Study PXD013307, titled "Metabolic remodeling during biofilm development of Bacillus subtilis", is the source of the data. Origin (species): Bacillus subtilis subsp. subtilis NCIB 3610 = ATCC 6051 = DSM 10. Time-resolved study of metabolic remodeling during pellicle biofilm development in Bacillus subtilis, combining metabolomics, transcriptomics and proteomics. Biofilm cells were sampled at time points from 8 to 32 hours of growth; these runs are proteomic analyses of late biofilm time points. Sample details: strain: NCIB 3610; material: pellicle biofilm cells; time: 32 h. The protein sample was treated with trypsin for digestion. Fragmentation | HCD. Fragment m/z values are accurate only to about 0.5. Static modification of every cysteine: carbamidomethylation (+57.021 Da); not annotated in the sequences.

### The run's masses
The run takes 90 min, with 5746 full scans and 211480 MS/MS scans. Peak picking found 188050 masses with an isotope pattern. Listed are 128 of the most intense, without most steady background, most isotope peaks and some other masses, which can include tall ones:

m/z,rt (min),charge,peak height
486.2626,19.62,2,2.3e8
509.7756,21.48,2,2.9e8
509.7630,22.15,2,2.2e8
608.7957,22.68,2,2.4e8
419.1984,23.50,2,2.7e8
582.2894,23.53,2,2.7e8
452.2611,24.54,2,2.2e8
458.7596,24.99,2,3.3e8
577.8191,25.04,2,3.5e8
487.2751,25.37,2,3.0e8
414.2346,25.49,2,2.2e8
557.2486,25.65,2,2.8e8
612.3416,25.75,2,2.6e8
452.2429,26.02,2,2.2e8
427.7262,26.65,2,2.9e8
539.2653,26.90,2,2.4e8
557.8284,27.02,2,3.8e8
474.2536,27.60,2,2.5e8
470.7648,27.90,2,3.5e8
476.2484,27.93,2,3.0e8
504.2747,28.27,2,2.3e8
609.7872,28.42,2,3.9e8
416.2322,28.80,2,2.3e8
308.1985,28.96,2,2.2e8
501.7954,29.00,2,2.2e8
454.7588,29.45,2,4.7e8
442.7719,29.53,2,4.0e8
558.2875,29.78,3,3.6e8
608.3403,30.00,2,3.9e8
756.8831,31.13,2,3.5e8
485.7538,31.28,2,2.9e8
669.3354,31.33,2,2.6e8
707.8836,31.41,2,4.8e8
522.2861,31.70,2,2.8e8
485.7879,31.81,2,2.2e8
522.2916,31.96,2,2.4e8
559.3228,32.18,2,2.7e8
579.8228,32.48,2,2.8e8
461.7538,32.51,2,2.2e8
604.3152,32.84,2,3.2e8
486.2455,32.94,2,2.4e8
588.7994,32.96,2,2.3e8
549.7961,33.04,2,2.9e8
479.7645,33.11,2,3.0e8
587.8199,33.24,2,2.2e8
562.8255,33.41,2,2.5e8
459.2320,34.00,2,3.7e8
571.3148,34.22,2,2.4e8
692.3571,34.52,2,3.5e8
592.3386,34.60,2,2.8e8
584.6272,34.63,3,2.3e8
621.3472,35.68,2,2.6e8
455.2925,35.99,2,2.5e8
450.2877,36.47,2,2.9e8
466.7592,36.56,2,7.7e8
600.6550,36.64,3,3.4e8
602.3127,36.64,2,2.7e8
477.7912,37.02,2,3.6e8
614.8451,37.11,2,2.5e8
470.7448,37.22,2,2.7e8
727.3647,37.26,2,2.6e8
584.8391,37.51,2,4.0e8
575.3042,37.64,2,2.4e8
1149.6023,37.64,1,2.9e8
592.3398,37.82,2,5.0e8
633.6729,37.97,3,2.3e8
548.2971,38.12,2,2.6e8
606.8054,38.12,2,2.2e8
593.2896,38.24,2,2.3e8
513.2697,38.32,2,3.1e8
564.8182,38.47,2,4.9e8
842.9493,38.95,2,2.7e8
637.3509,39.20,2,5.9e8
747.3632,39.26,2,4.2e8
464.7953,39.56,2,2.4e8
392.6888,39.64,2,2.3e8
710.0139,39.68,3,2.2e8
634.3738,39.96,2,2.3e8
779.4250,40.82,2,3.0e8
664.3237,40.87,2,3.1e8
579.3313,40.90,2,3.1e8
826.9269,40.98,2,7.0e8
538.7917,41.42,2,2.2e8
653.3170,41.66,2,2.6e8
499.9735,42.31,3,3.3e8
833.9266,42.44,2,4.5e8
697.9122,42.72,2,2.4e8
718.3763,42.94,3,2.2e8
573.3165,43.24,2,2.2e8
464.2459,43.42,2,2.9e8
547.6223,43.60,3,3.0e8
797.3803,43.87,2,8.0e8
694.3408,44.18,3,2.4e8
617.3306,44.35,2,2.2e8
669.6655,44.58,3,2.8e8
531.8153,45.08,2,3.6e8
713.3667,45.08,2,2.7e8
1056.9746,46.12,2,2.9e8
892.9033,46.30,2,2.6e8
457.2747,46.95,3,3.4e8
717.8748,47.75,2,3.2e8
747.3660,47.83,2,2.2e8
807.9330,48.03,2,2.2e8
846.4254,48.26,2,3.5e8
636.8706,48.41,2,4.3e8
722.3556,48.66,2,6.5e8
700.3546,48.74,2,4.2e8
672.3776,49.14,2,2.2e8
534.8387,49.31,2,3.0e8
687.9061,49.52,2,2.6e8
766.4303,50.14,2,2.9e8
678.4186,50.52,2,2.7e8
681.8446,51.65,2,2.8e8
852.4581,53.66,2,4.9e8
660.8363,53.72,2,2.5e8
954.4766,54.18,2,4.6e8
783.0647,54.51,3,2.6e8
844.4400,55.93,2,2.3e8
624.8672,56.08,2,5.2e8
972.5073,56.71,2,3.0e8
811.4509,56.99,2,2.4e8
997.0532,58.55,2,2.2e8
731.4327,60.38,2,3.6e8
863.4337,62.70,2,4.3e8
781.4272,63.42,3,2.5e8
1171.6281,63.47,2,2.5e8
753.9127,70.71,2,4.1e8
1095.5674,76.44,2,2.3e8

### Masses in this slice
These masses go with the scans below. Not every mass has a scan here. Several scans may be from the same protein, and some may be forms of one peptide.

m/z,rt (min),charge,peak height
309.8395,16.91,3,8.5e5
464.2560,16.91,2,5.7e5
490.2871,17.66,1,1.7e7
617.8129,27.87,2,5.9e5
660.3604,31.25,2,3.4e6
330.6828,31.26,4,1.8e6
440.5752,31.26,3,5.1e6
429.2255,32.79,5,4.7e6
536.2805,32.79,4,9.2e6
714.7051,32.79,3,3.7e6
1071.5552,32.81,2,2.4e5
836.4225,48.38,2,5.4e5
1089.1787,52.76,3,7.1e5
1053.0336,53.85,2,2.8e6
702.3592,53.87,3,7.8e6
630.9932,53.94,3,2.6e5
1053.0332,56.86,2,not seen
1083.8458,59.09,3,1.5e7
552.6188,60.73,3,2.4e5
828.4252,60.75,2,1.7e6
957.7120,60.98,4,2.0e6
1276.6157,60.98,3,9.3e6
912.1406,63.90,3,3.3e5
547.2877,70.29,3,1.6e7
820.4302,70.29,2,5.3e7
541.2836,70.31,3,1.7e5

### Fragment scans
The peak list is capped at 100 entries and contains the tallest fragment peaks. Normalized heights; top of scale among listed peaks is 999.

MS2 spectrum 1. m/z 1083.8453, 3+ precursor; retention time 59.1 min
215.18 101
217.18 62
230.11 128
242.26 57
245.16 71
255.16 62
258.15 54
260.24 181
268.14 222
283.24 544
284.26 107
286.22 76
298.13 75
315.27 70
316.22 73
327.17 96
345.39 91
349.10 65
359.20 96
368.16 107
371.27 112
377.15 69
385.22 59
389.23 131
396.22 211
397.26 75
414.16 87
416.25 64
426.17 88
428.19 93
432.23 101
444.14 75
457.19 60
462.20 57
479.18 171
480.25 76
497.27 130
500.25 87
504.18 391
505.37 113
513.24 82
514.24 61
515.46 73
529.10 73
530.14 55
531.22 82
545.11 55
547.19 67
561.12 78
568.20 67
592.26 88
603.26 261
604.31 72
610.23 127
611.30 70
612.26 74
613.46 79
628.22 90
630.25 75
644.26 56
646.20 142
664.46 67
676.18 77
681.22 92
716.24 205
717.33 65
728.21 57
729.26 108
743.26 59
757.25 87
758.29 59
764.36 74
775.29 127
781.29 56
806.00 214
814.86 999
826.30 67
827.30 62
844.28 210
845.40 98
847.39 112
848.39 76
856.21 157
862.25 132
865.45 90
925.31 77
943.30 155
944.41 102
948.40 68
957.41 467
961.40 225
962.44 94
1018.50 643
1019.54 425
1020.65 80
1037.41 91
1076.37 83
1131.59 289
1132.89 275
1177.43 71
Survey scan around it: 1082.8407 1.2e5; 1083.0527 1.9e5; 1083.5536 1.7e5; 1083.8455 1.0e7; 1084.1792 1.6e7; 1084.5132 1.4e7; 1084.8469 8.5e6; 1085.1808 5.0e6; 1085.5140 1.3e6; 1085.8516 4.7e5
Fragment annotation:
b2 215.18
y2 260.24
b3-18 298.13
b3 316.22
y3 389.23
b4-18 426.17
b4 444.14
y4 504.18
y4 13C 505.37
b5-18 513.24
b5 531.22
y5 603.26
y5 13C 604.31
b6-18 628.22
b6 646.20
y6 716.24
y6 13C 717.33
b7-18 757.25
b7 775.29
y15(2+) 814.86
b8-18 844.28
b8-18 13C 845.40
y7 847.39
y7 13C 848.39
b8 862.25
y16(2+) 865.45
b9-18 943.30
y18(2+) 957.41
y8 961.40
y8 13C 962.44
y9 1018.50
y9 13C 1019.54
b10 1076.37
y10 1131.59
b11 1177.43
Matches:
#1 VDTQSDESVDTCPSTPGQLTLGNMLVDELK, near certain

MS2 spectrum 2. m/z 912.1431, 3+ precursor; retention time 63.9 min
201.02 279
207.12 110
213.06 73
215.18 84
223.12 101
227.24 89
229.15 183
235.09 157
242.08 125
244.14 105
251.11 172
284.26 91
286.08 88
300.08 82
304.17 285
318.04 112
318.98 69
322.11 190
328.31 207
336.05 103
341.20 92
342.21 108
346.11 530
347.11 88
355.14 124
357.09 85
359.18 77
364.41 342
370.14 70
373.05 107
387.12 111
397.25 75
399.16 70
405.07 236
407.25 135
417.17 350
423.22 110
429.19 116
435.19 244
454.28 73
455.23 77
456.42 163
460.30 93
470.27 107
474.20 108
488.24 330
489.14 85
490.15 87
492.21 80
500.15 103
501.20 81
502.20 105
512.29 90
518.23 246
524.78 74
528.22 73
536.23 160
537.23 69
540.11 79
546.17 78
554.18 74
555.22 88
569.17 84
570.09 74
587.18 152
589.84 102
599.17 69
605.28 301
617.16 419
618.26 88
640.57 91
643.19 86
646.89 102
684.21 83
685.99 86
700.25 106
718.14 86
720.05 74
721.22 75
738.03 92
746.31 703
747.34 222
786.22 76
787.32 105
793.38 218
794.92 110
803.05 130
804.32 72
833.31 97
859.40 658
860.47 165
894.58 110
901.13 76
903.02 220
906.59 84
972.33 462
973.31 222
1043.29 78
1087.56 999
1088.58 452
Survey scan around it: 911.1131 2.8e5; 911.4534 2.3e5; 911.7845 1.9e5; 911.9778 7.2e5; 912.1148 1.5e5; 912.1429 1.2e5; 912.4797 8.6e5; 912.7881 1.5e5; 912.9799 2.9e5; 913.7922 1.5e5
Fragment annotation: no ion series assigned
Matches: unknown

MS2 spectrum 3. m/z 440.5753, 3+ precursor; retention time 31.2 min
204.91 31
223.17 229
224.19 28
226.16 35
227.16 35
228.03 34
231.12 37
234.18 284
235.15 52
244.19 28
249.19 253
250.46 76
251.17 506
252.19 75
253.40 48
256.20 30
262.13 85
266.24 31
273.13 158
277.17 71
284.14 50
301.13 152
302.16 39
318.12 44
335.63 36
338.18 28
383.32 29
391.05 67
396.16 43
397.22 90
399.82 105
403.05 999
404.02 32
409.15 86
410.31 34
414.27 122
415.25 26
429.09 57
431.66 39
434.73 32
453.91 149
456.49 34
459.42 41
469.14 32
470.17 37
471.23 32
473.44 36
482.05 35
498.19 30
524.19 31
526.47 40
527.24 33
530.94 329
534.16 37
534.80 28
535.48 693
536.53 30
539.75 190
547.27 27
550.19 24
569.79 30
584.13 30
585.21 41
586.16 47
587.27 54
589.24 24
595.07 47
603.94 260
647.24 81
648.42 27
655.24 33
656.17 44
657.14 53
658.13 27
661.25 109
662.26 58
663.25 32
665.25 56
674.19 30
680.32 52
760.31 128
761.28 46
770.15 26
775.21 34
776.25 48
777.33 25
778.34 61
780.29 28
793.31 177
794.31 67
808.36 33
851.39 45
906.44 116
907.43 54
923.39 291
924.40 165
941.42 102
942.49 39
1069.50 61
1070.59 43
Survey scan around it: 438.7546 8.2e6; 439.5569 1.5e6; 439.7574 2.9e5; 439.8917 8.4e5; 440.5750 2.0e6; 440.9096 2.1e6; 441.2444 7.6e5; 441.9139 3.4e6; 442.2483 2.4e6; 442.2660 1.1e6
Fragment annotation:
a2 223.17
b2 251.17
y2 262.13
b3-18 396.16
y6(2+) 397.22
y9(3+) 403.05
y3 409.15
b3 414.27
b3 13C 415.25
y7(2+) 453.91
y4 524.19
y8(2+) 535.48
y9(2+) 603.94
y5 680.32
y6 793.31
y6 13C 794.31
y7 906.44
y7 13C 907.43
y8 1069.50
y8 13C 1070.59
Matches:
#1 LHYIIRDFDK, near certain

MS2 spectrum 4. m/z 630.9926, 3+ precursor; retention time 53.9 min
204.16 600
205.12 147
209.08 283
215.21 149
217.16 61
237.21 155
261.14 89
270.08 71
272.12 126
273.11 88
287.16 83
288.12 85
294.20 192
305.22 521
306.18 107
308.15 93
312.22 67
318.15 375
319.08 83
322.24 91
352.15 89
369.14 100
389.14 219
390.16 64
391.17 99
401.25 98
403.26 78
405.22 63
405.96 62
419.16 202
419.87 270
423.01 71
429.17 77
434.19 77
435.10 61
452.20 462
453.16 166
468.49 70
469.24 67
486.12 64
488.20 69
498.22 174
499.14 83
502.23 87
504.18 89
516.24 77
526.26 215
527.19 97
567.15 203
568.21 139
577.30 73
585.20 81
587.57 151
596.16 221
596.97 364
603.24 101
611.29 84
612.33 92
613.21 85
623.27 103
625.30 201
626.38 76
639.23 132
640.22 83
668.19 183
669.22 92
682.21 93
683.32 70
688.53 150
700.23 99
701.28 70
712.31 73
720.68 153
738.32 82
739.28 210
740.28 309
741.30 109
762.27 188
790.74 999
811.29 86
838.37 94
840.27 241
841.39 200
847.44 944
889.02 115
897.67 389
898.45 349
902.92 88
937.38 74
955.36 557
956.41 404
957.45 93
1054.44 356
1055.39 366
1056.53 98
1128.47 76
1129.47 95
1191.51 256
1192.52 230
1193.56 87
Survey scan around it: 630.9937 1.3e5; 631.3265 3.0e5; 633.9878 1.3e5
Fragment annotation:
y2 204.16
y3-18 287.16
y3-17 288.12
y3 305.22
b3 312.22
b4 369.14
b8(2+) 419.16
y4-18 434.19
y4 452.20
y4 13C 453.16
a5 488.20
b5-18 498.22
b5 516.24
b10(2+) 526.26
y5 567.15
b11(2+) 577.30
y11(2+) 596.16
b12-18(2+) 603.24
b6-18 611.29
b12(2+) 612.33
y6 668.19
y6 13C 669.22
y13(2+) 688.53
y7 739.28
y15(2+) 790.74
y8 840.27
y17(2+) 897.67
y9-18 937.38
y9 955.36
y9 13C 956.41
y10 1054.44
y11 1191.51
y11 13C 1192.52
Matches:
#1 PTIGFLAHVDTATDFTGK, near certain

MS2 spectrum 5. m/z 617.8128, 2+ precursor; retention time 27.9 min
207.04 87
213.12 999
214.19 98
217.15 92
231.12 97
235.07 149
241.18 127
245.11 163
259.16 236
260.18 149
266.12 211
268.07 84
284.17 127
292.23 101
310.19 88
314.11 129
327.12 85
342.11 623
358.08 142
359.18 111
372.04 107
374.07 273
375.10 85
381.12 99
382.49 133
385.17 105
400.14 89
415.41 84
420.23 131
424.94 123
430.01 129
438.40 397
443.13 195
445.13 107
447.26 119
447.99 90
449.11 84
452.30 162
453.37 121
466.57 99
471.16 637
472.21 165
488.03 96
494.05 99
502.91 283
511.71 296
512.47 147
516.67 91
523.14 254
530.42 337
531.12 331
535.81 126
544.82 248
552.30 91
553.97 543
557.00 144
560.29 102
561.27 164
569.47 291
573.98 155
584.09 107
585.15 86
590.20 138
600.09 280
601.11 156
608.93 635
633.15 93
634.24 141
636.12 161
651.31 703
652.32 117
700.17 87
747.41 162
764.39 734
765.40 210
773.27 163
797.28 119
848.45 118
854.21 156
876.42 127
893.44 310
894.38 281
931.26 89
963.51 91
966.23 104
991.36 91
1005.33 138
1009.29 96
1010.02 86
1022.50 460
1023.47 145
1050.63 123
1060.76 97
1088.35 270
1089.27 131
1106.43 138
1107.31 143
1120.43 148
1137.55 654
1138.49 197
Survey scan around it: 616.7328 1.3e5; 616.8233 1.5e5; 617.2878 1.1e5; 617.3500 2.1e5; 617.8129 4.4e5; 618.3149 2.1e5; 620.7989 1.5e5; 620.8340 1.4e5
Fragment annotation:
b2 213.12
y2-18 266.12
y2 284.17
a3 314.11
b3 342.11
y3 381.12
y4-18 420.23
y4 or y8-18(2+) 438.40
a4 443.13
y8(2+) 447.26
b4 471.16
b4 13C 472.21
p-18(2+) 608.93
y6 651.31
y6 13C 652.32
y7-17 747.41
y7 764.39
y7 13C 765.40
b7 797.28
y8-17 876.42
y8 893.44
y9 1022.50
y9 13C 1023.47
y10 1137.55
y10 13C 1138.49
Matches:
#1 PDEEIGRGPHK, near certain

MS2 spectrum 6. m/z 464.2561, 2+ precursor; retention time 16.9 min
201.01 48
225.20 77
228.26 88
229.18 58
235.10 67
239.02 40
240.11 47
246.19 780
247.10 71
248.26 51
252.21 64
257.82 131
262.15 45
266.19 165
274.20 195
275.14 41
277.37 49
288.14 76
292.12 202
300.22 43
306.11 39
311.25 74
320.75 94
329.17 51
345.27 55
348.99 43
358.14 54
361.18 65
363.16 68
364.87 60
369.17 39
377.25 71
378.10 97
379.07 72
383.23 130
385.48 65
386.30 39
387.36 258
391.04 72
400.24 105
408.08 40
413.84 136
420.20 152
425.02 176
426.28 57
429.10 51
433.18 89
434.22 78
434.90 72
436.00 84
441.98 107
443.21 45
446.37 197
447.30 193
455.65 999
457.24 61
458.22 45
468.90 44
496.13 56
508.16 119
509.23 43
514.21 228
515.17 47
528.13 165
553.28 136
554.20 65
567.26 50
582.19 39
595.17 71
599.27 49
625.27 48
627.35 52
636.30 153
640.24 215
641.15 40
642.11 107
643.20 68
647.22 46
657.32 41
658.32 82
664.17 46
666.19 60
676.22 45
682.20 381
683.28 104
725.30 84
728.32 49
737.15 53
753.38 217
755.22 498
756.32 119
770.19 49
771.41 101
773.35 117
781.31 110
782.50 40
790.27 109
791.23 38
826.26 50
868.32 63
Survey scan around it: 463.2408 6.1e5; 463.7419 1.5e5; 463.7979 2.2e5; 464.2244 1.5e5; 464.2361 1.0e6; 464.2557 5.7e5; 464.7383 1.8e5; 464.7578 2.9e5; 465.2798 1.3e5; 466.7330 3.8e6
Fragment annotation:
y2 246.19
b3 292.12
y3 361.18
y6(2+) 387.36
b4 420.20
p-18(2+) 455.65
y4 508.16
y4 13C 509.23
b5 567.26
y5 636.30
b6 682.20
b6 13C 683.28
a7 753.38
y6 773.35
b7 781.31
b7 13C 782.50
Matches:
#1 GPHKFDVK, near certain

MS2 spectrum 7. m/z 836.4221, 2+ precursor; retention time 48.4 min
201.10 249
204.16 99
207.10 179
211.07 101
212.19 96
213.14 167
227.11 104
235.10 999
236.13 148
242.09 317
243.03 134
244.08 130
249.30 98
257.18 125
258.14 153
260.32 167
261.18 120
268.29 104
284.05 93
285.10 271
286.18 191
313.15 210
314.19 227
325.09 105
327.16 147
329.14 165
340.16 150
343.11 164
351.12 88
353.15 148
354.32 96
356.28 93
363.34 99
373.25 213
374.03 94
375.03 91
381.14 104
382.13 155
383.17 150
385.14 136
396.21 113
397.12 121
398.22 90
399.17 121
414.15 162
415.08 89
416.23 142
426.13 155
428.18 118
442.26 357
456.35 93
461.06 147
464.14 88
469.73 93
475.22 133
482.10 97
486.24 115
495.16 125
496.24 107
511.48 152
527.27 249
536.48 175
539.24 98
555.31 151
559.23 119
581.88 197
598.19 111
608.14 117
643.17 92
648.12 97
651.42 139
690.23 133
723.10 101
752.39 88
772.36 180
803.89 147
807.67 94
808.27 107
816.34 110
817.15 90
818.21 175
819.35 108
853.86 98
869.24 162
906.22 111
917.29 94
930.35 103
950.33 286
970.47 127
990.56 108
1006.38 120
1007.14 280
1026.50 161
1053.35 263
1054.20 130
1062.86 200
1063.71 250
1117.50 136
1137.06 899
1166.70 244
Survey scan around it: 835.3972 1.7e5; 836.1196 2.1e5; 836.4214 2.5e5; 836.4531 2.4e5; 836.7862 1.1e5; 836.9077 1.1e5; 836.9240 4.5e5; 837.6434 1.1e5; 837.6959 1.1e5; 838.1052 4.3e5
Fragment annotation:
b3 242.09
b4 313.15
y3-17 356.28
y3 373.25
b5 442.26
a6 527.27
y4 536.48
b6 555.31
y5 651.42
y8 970.47
y9 1117.50
Matches:
#1 AGIAEIM[+15.9949]TAM[+15.9949]DYLIK, very likely

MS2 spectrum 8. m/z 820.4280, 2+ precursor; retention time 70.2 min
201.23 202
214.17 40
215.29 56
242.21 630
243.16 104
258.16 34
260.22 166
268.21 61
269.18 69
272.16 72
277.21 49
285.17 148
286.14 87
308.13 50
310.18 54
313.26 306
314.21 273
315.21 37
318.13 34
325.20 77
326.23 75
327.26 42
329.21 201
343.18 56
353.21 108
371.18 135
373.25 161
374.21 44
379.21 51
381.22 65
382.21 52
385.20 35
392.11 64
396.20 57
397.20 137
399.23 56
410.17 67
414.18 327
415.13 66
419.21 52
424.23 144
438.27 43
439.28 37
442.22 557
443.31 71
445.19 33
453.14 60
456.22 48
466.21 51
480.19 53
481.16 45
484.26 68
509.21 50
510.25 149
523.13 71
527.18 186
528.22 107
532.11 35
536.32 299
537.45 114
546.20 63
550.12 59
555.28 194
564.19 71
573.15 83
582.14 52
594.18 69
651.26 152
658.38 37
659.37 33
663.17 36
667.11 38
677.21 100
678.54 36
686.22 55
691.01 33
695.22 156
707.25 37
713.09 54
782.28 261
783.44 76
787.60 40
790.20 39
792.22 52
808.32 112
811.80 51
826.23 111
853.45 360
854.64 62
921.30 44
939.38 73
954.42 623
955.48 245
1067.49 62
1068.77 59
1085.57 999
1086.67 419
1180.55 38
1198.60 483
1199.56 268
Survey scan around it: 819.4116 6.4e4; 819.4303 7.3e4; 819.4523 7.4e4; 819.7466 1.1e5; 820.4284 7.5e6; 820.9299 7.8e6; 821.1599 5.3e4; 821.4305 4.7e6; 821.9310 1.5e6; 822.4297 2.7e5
Compared with scan 7, this peptide measures about 31.99 Da lighter. Shared peaks include that scan's b4, b5, b6, y3, y4 and y5. Moved by the same mass: scan 7's y9 to 1085.57.
Fragment annotation:
a3 214.17
b3 or y2-18 242.21
y2 260.22
a4 285.17
b4 313.26
y3 373.25
y3 13C 374.21
a5 414.18
b5-18 424.23
b5 442.22
b5 13C 443.31
y4 536.32
y4 13C 537.45
b6 555.28
y5 651.26
a7 658.38
y6 782.28
y6 13C 783.44
y7 853.45
y7 13C 854.64
y8 954.42
y8 13C 955.48
y9-18 1067.49
y9 1085.57
y9 13C 1086.67
y10-18 1180.55
y10 1198.60
y10 13C 1199.56
Matches:
#1 AGIAEIMTAMDYLIK, near certain

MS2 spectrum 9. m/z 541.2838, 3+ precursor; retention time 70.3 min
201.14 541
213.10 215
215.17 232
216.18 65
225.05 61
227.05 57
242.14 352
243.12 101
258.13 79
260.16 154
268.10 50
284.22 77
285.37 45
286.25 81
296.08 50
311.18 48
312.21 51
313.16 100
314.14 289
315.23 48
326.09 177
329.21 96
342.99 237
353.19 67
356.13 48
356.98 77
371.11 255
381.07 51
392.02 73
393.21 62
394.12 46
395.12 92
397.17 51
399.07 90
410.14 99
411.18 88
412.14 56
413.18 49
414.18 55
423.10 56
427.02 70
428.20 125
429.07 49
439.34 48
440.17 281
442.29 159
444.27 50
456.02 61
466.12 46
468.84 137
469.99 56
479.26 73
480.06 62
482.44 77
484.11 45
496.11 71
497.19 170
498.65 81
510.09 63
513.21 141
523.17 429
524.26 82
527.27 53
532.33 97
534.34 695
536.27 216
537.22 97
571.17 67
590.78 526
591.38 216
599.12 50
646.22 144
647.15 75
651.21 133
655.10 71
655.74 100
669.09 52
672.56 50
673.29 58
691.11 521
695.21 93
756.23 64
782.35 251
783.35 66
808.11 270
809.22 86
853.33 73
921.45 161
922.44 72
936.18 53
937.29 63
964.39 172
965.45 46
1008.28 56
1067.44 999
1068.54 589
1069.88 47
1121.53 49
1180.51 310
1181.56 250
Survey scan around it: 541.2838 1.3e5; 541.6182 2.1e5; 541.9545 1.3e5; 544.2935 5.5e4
Relative to scan 8, this peptide measures about 18.01 Da lighter. Recurring here: scan 8's b4, b5, y2, y4, y5, y6 and y7. Shifted by that mass: scan 8's y9 to 1067.44, y10 to 1180.51.
Fragment annotation:
b3 242.14
y2 260.16
b4 313.16
y5(2+) 326.09
b5 442.29
y8(2+) 468.84
y9(2+) 534.34
y4 536.27
y10(2+) 590.78
y11-18(2+) 646.22
y5 651.21
y11(2+) 655.74
y12(2+) 691.11
y6 782.35
y6 13C 783.35
y7 853.33
y9 1067.44
y9 13C 1068.54
y10 1180.51
y10 13C 1181.56
Matches:
#1 AGIAEIMT[-18.0106]AMDYLIK, very likely

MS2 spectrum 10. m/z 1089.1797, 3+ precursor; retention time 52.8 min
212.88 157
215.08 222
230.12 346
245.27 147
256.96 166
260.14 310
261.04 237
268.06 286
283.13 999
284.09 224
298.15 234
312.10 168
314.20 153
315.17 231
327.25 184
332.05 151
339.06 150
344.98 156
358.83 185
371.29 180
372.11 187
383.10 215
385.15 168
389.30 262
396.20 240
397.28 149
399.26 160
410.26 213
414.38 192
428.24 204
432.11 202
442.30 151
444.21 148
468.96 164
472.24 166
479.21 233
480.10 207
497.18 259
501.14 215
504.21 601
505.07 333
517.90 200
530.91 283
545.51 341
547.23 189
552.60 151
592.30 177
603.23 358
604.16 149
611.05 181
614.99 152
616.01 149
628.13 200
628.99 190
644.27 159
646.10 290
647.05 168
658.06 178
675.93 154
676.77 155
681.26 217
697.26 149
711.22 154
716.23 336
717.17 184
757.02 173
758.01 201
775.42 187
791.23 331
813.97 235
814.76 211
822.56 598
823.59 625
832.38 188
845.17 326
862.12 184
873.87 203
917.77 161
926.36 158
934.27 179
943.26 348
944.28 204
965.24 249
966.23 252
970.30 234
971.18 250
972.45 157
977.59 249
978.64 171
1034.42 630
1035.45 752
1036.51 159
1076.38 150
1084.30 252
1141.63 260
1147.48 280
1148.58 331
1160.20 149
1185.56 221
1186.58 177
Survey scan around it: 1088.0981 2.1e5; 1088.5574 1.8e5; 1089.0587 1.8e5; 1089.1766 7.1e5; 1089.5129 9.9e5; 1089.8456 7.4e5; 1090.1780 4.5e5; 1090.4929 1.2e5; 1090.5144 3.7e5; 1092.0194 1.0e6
Relative to scan 1, the neutral mass is about 16.00 Da heavier. The peaks in common include that scan's b2, b4, b6, b10, y2, y4, y5 and y6. Shifted by that mass, divided by the ion's charge: that scan's y9 to 1034.42, y10 to 1147.48, y15(2+) to 822.56.
Fragment annotation:
b2 215.08
y2 260.14
y3-17 372.11
b4 444.21
y4 504.21
y5 603.23
y5 13C 604.16
b6-18 628.13
b6 646.10
y6 716.23
y6 13C 717.17
y15(2+) 822.56
b8-17 845.17
b9-18 943.26
y9 1034.42
b10 1076.38
y10 1147.48
Matches:
#1 VDTQSDESVDTCPSTPGQLTLGNM[+15.9949]LVDELK, near certain

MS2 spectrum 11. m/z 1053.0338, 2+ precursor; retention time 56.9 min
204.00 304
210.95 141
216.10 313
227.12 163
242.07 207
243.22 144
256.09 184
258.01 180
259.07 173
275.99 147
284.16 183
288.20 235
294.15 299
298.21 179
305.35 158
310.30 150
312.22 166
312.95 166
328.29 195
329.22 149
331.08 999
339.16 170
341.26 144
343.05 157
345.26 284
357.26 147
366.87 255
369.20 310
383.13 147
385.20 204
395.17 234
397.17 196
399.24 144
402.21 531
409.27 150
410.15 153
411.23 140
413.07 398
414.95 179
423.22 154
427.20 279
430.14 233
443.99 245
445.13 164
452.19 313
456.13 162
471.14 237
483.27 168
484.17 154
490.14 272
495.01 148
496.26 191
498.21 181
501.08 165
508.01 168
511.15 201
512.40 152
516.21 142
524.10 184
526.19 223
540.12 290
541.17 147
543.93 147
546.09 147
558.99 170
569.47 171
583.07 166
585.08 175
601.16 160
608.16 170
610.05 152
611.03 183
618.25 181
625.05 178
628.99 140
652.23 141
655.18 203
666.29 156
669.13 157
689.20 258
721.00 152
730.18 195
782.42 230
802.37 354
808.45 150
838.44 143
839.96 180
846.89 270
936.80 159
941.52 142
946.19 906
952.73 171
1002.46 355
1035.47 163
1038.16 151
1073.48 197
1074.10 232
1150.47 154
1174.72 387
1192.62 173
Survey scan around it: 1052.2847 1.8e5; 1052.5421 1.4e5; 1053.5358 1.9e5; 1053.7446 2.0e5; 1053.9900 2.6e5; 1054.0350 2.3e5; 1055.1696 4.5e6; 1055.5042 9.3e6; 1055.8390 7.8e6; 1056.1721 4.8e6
Relative to scan 4, the neutral mass is about 214.10 Da heavier. Recurring here: that scan's y2 and y4. Shifted by that mass: scan 4's b3 to 526.19 (b5 here), b4 to 583.07 (b6 here), b5 to 730.18 (b7 here).
Fragment annotation:
y2 204.00
a3 284.16
b3-18 294.15
b3 312.22
a4 385.20
b4-18 395.17
b4 413.07
y4 452.19
a5 498.21
b5 526.19
b6 583.07
b7 730.18
y18(2+) 946.19
b11 1150.47
Matches:
#1 DVPTIGFLAHVDTATDFTGK, near certain

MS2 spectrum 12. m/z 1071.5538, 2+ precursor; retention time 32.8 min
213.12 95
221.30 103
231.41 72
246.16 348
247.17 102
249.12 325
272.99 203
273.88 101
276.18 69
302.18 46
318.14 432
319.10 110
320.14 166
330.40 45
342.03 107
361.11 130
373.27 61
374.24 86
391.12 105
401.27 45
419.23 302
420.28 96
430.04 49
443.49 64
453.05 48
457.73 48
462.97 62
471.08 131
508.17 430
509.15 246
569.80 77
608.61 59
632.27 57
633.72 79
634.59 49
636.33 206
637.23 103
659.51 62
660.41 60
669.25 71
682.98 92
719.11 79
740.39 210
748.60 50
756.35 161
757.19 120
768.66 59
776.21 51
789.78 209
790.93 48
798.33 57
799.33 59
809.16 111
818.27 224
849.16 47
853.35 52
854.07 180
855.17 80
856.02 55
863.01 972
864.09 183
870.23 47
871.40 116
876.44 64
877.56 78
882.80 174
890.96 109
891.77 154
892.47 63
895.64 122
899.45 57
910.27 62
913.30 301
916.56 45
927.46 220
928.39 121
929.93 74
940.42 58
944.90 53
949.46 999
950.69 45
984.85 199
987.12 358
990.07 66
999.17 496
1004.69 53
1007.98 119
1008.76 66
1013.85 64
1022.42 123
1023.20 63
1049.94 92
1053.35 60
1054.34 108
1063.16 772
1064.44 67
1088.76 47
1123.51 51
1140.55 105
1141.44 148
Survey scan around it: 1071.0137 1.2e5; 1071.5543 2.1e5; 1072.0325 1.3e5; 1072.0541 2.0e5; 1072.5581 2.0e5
Against scan 6, the neutral mass is about 1214.60 Da heavier. Recurring here: scan 6's y2, y3, y4 and y5.
Fragment annotation:
y2 246.16
b3 318.14
y3 361.11
a4 391.12
b4-18 401.27
b4 419.23
b4 13C 420.28
y4 508.17
y5 636.33
y5 13C 637.23
y6-17 or y13(2+) 756.35
b8-18 871.40
y16(2+) 913.30
y8 927.46
y8 13C 928.39
b17(2+) 949.46
y10 1140.55
Matches:
#1 VAFTPDEEIGRGPHKFDVK, near certain

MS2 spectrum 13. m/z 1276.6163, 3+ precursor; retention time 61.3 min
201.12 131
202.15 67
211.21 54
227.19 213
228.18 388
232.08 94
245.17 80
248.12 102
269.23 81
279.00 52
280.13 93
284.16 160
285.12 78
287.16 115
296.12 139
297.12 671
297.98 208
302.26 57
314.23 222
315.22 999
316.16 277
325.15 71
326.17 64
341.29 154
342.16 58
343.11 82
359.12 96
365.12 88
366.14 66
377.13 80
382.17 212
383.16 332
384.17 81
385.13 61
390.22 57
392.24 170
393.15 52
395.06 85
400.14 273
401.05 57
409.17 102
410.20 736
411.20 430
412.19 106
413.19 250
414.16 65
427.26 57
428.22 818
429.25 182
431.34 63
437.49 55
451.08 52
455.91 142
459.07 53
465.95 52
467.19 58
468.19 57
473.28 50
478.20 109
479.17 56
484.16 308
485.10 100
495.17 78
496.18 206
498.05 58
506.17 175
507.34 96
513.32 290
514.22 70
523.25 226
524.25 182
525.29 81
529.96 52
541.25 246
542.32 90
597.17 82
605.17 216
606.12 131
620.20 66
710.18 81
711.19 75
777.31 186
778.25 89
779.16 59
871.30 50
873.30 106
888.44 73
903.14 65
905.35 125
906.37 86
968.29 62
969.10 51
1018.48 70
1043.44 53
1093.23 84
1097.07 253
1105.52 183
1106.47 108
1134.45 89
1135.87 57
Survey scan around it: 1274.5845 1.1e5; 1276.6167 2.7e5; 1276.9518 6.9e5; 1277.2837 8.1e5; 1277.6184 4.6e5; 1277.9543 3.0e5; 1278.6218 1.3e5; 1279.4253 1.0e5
Fragment annotation:
b2 228.18
y2 248.12
a3 287.16
b3-18 297.12
b3 315.22
y3-18 359.12
y3 377.13
b4-18 410.20
b4 428.22
b4 13C 429.25
y4 506.17
b5-18 523.25
b5 541.25
b5 13C 542.32
y5 605.17
y7 777.31
y7 13C 778.25
y8-17 888.44
y8 905.35
y8 13C 906.37
y9 1018.48
y19(2+) 1093.23
y10 1105.52
y10 13C 1106.47
y30(3+) 1134.45
Matches:
#1 LNSLLPADEAPEYTEGYEGFYHLLSIQGDVEETK, very likely

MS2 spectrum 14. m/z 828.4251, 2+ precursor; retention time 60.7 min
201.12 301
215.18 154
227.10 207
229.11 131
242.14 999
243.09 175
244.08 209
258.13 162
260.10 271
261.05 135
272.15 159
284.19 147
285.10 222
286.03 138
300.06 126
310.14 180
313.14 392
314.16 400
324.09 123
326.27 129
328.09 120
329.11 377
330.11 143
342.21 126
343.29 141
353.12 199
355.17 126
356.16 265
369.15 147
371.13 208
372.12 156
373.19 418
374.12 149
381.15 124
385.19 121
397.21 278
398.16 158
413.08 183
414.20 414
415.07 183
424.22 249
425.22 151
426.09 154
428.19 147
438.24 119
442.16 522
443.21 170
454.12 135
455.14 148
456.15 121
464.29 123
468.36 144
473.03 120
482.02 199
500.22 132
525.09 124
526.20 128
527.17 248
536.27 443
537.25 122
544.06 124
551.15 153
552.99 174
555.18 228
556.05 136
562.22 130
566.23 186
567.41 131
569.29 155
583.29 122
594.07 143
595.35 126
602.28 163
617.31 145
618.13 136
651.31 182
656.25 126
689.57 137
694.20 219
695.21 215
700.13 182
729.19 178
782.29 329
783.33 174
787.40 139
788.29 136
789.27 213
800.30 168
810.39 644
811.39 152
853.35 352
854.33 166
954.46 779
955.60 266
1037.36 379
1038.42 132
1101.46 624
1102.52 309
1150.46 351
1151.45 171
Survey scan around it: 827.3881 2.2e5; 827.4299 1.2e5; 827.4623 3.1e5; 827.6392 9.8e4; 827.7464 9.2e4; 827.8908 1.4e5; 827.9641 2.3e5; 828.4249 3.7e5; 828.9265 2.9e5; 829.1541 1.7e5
Against scan 7, the neutral mass is about 15.99 Da lighter. Shared peaks include that scan's b4, b5, b6, y3, y4 and y5. Shifted by that mass: that scan's y8 to 954.46, y9 to 1101.46.
Fragment annotation:
b3 or y2-18 242.14
y2 260.10
a4 285.10
b4 313.14
y3-18 355.17
y3-17 356.16
y3 373.19
y3 13C 374.12
a5 414.20
b5-18 424.22
b5 442.16
b5 13C 443.21
y4 536.27
b6 555.18
y5 651.31
y6 782.29
y6 13C 783.33
y7 853.35
y7 13C 854.33
y8 954.46
y8 13C 955.60
y9 1101.46
y9 13C 1102.52
Matches:
#1 AGIAEIM[+15.9949]TAMDYLIK, near certain

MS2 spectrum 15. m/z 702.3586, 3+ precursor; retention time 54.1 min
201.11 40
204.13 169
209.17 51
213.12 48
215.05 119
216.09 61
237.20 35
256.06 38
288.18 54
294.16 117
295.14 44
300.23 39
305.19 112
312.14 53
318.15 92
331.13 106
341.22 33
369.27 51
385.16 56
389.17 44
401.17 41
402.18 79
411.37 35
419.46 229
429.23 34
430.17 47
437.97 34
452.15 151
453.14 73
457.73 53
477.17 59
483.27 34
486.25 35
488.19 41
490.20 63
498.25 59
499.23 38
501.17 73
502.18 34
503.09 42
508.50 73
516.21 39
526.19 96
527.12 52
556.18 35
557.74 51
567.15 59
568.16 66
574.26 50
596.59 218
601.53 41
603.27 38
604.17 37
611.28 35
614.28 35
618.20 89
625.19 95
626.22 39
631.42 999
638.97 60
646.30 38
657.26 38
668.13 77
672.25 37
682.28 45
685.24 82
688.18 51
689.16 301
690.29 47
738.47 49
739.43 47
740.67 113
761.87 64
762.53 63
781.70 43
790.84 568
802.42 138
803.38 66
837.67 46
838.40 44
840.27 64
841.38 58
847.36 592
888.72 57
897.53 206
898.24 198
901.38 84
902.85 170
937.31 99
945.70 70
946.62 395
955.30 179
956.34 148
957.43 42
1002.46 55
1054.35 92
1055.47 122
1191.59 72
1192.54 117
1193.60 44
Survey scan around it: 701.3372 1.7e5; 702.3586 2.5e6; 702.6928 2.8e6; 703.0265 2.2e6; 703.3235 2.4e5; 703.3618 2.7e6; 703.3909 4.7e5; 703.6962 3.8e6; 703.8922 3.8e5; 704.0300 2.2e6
Same neutral mass as scan 11, at another charge, but 3 min earlier. Recurring here: scan 11's b3, y2 and y4.
Fragment annotation:
y2 204.13
b2 215.05
b3-18 294.16
y3 305.19
b3 312.14
y4 452.15
b5 or b10(2+) 526.19
y11(2+) 596.59
y18(3+) or y12(2+) 631.42
y6 668.13
y15(2+) 790.84
y8 840.27
y16(2+) 847.36
y17(2+) 897.53
b17(2+) 901.38
y9 955.30
y10 1054.35
y11 1191.59
Matches:
#1 DVPTIGFLAHVDTATDFTGK, near certain

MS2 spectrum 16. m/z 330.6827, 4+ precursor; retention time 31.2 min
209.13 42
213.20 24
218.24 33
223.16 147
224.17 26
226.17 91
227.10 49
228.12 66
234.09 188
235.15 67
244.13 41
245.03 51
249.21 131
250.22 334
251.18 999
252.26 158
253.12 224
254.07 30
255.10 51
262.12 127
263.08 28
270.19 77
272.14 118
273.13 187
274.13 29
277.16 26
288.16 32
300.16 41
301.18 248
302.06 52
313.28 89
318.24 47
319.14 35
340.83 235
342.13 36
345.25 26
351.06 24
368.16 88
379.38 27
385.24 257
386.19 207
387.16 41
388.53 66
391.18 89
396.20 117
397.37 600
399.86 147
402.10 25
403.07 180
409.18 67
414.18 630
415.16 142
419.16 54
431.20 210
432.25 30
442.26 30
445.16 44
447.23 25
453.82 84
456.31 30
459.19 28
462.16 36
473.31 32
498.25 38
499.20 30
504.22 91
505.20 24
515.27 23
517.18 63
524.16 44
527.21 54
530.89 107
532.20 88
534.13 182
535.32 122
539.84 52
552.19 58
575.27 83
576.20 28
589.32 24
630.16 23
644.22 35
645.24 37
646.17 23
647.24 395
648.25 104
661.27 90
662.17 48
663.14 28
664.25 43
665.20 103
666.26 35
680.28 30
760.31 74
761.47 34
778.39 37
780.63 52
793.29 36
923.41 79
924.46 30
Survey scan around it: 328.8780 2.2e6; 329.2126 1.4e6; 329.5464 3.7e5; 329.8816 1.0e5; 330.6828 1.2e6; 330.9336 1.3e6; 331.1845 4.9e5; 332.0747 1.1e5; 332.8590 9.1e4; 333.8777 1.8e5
Same neutral mass as scan 3, at another charge and at about the same time. Shared peaks include that scan's b3, y2, y3, y4, y5, y6(2+), y7(2+) and y9(3+).
Fragment annotation:
a2 223.16
b2 251.18
y2 262.12
y5(2+) 340.83
y3-18 391.18
b3-18 396.20
y6(2+) 397.37
y9(3+) 403.07
y3 409.18
b3 414.18
b3 13C 415.16
y7(2+) 453.82
y4 524.16
b4 527.21
y5 680.28
Matches:
#1 LHYIIRDFDK, near certain

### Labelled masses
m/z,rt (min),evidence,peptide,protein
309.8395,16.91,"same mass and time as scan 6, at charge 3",GPHKFDVK,pepT
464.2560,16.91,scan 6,GPHKFDVK,pepT
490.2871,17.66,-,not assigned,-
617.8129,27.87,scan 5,PDEEIGRGPHK,pepT
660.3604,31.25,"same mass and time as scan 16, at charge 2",LHYIIRDFDK,pepT
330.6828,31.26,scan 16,LHYIIRDFDK,pepT
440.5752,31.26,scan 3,LHYIIRDFDK,pepT
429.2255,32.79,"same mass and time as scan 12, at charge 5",VAFTPDEEIGRGPHKFDVK,pepT
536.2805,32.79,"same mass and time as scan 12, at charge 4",VAFTPDEEIGRGPHKFDVK,pepT
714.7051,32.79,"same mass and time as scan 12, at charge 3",VAFTPDEEIGRGPHKFDVK,pepT
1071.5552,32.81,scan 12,VAFTPDEEIGRGPHKFDVK,pepT
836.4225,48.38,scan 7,AGIAEIM[+15.9949]TAM[+15.9949]DYLIK,pepT
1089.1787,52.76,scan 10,VDTQSDESVDTCPSTPGQLTLGNM[+15.9949]LVDELK,pepT
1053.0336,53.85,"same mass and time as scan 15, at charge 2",DVPTIGFLAHVDTATDFTGK,pepT
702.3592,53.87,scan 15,DVPTIGFLAHVDTATDFTGK,pepT
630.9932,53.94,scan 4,PTIGFLAHVDTATDFTGK,pepT
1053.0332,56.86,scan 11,DVPTIGFLAHVDTATDFTGK,pepT
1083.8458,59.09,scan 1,VDTQSDESVDTCPSTPGQLTLGNMLVDELK,pepT
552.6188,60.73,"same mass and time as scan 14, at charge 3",AGIAEIM[+15.9949]TAMDYLIK,pepT
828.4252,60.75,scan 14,AGIAEIM[+15.9949]TAMDYLIK,pepT
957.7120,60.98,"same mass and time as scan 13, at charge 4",LNSLLPADEAPEYTEGYEGFYHLLSIQGDVEETK,pepT
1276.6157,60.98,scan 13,LNSLLPADEAPEYTEGYEGFYHLLSIQGDVEETK,pepT
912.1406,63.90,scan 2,not assigned,-
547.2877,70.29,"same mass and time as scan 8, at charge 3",AGIAEIMTAMDYLIK,pepT
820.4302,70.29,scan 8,AGIAEIMTAMDYLIK,pepT
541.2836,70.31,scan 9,AGIAEIMT[-18.0106]AMDYLIK,pepT

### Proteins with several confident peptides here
- Scans 1, 3, 4, 5, 6, 7, 8, 9, 10, 11, 12, 13, 14, 15 and 16: 9 peptides of Peptidase T (pepT, P55179). These scans cover residues 15-44, 70-89, 145-159, 170-188 and 244-287 of its 410 residues.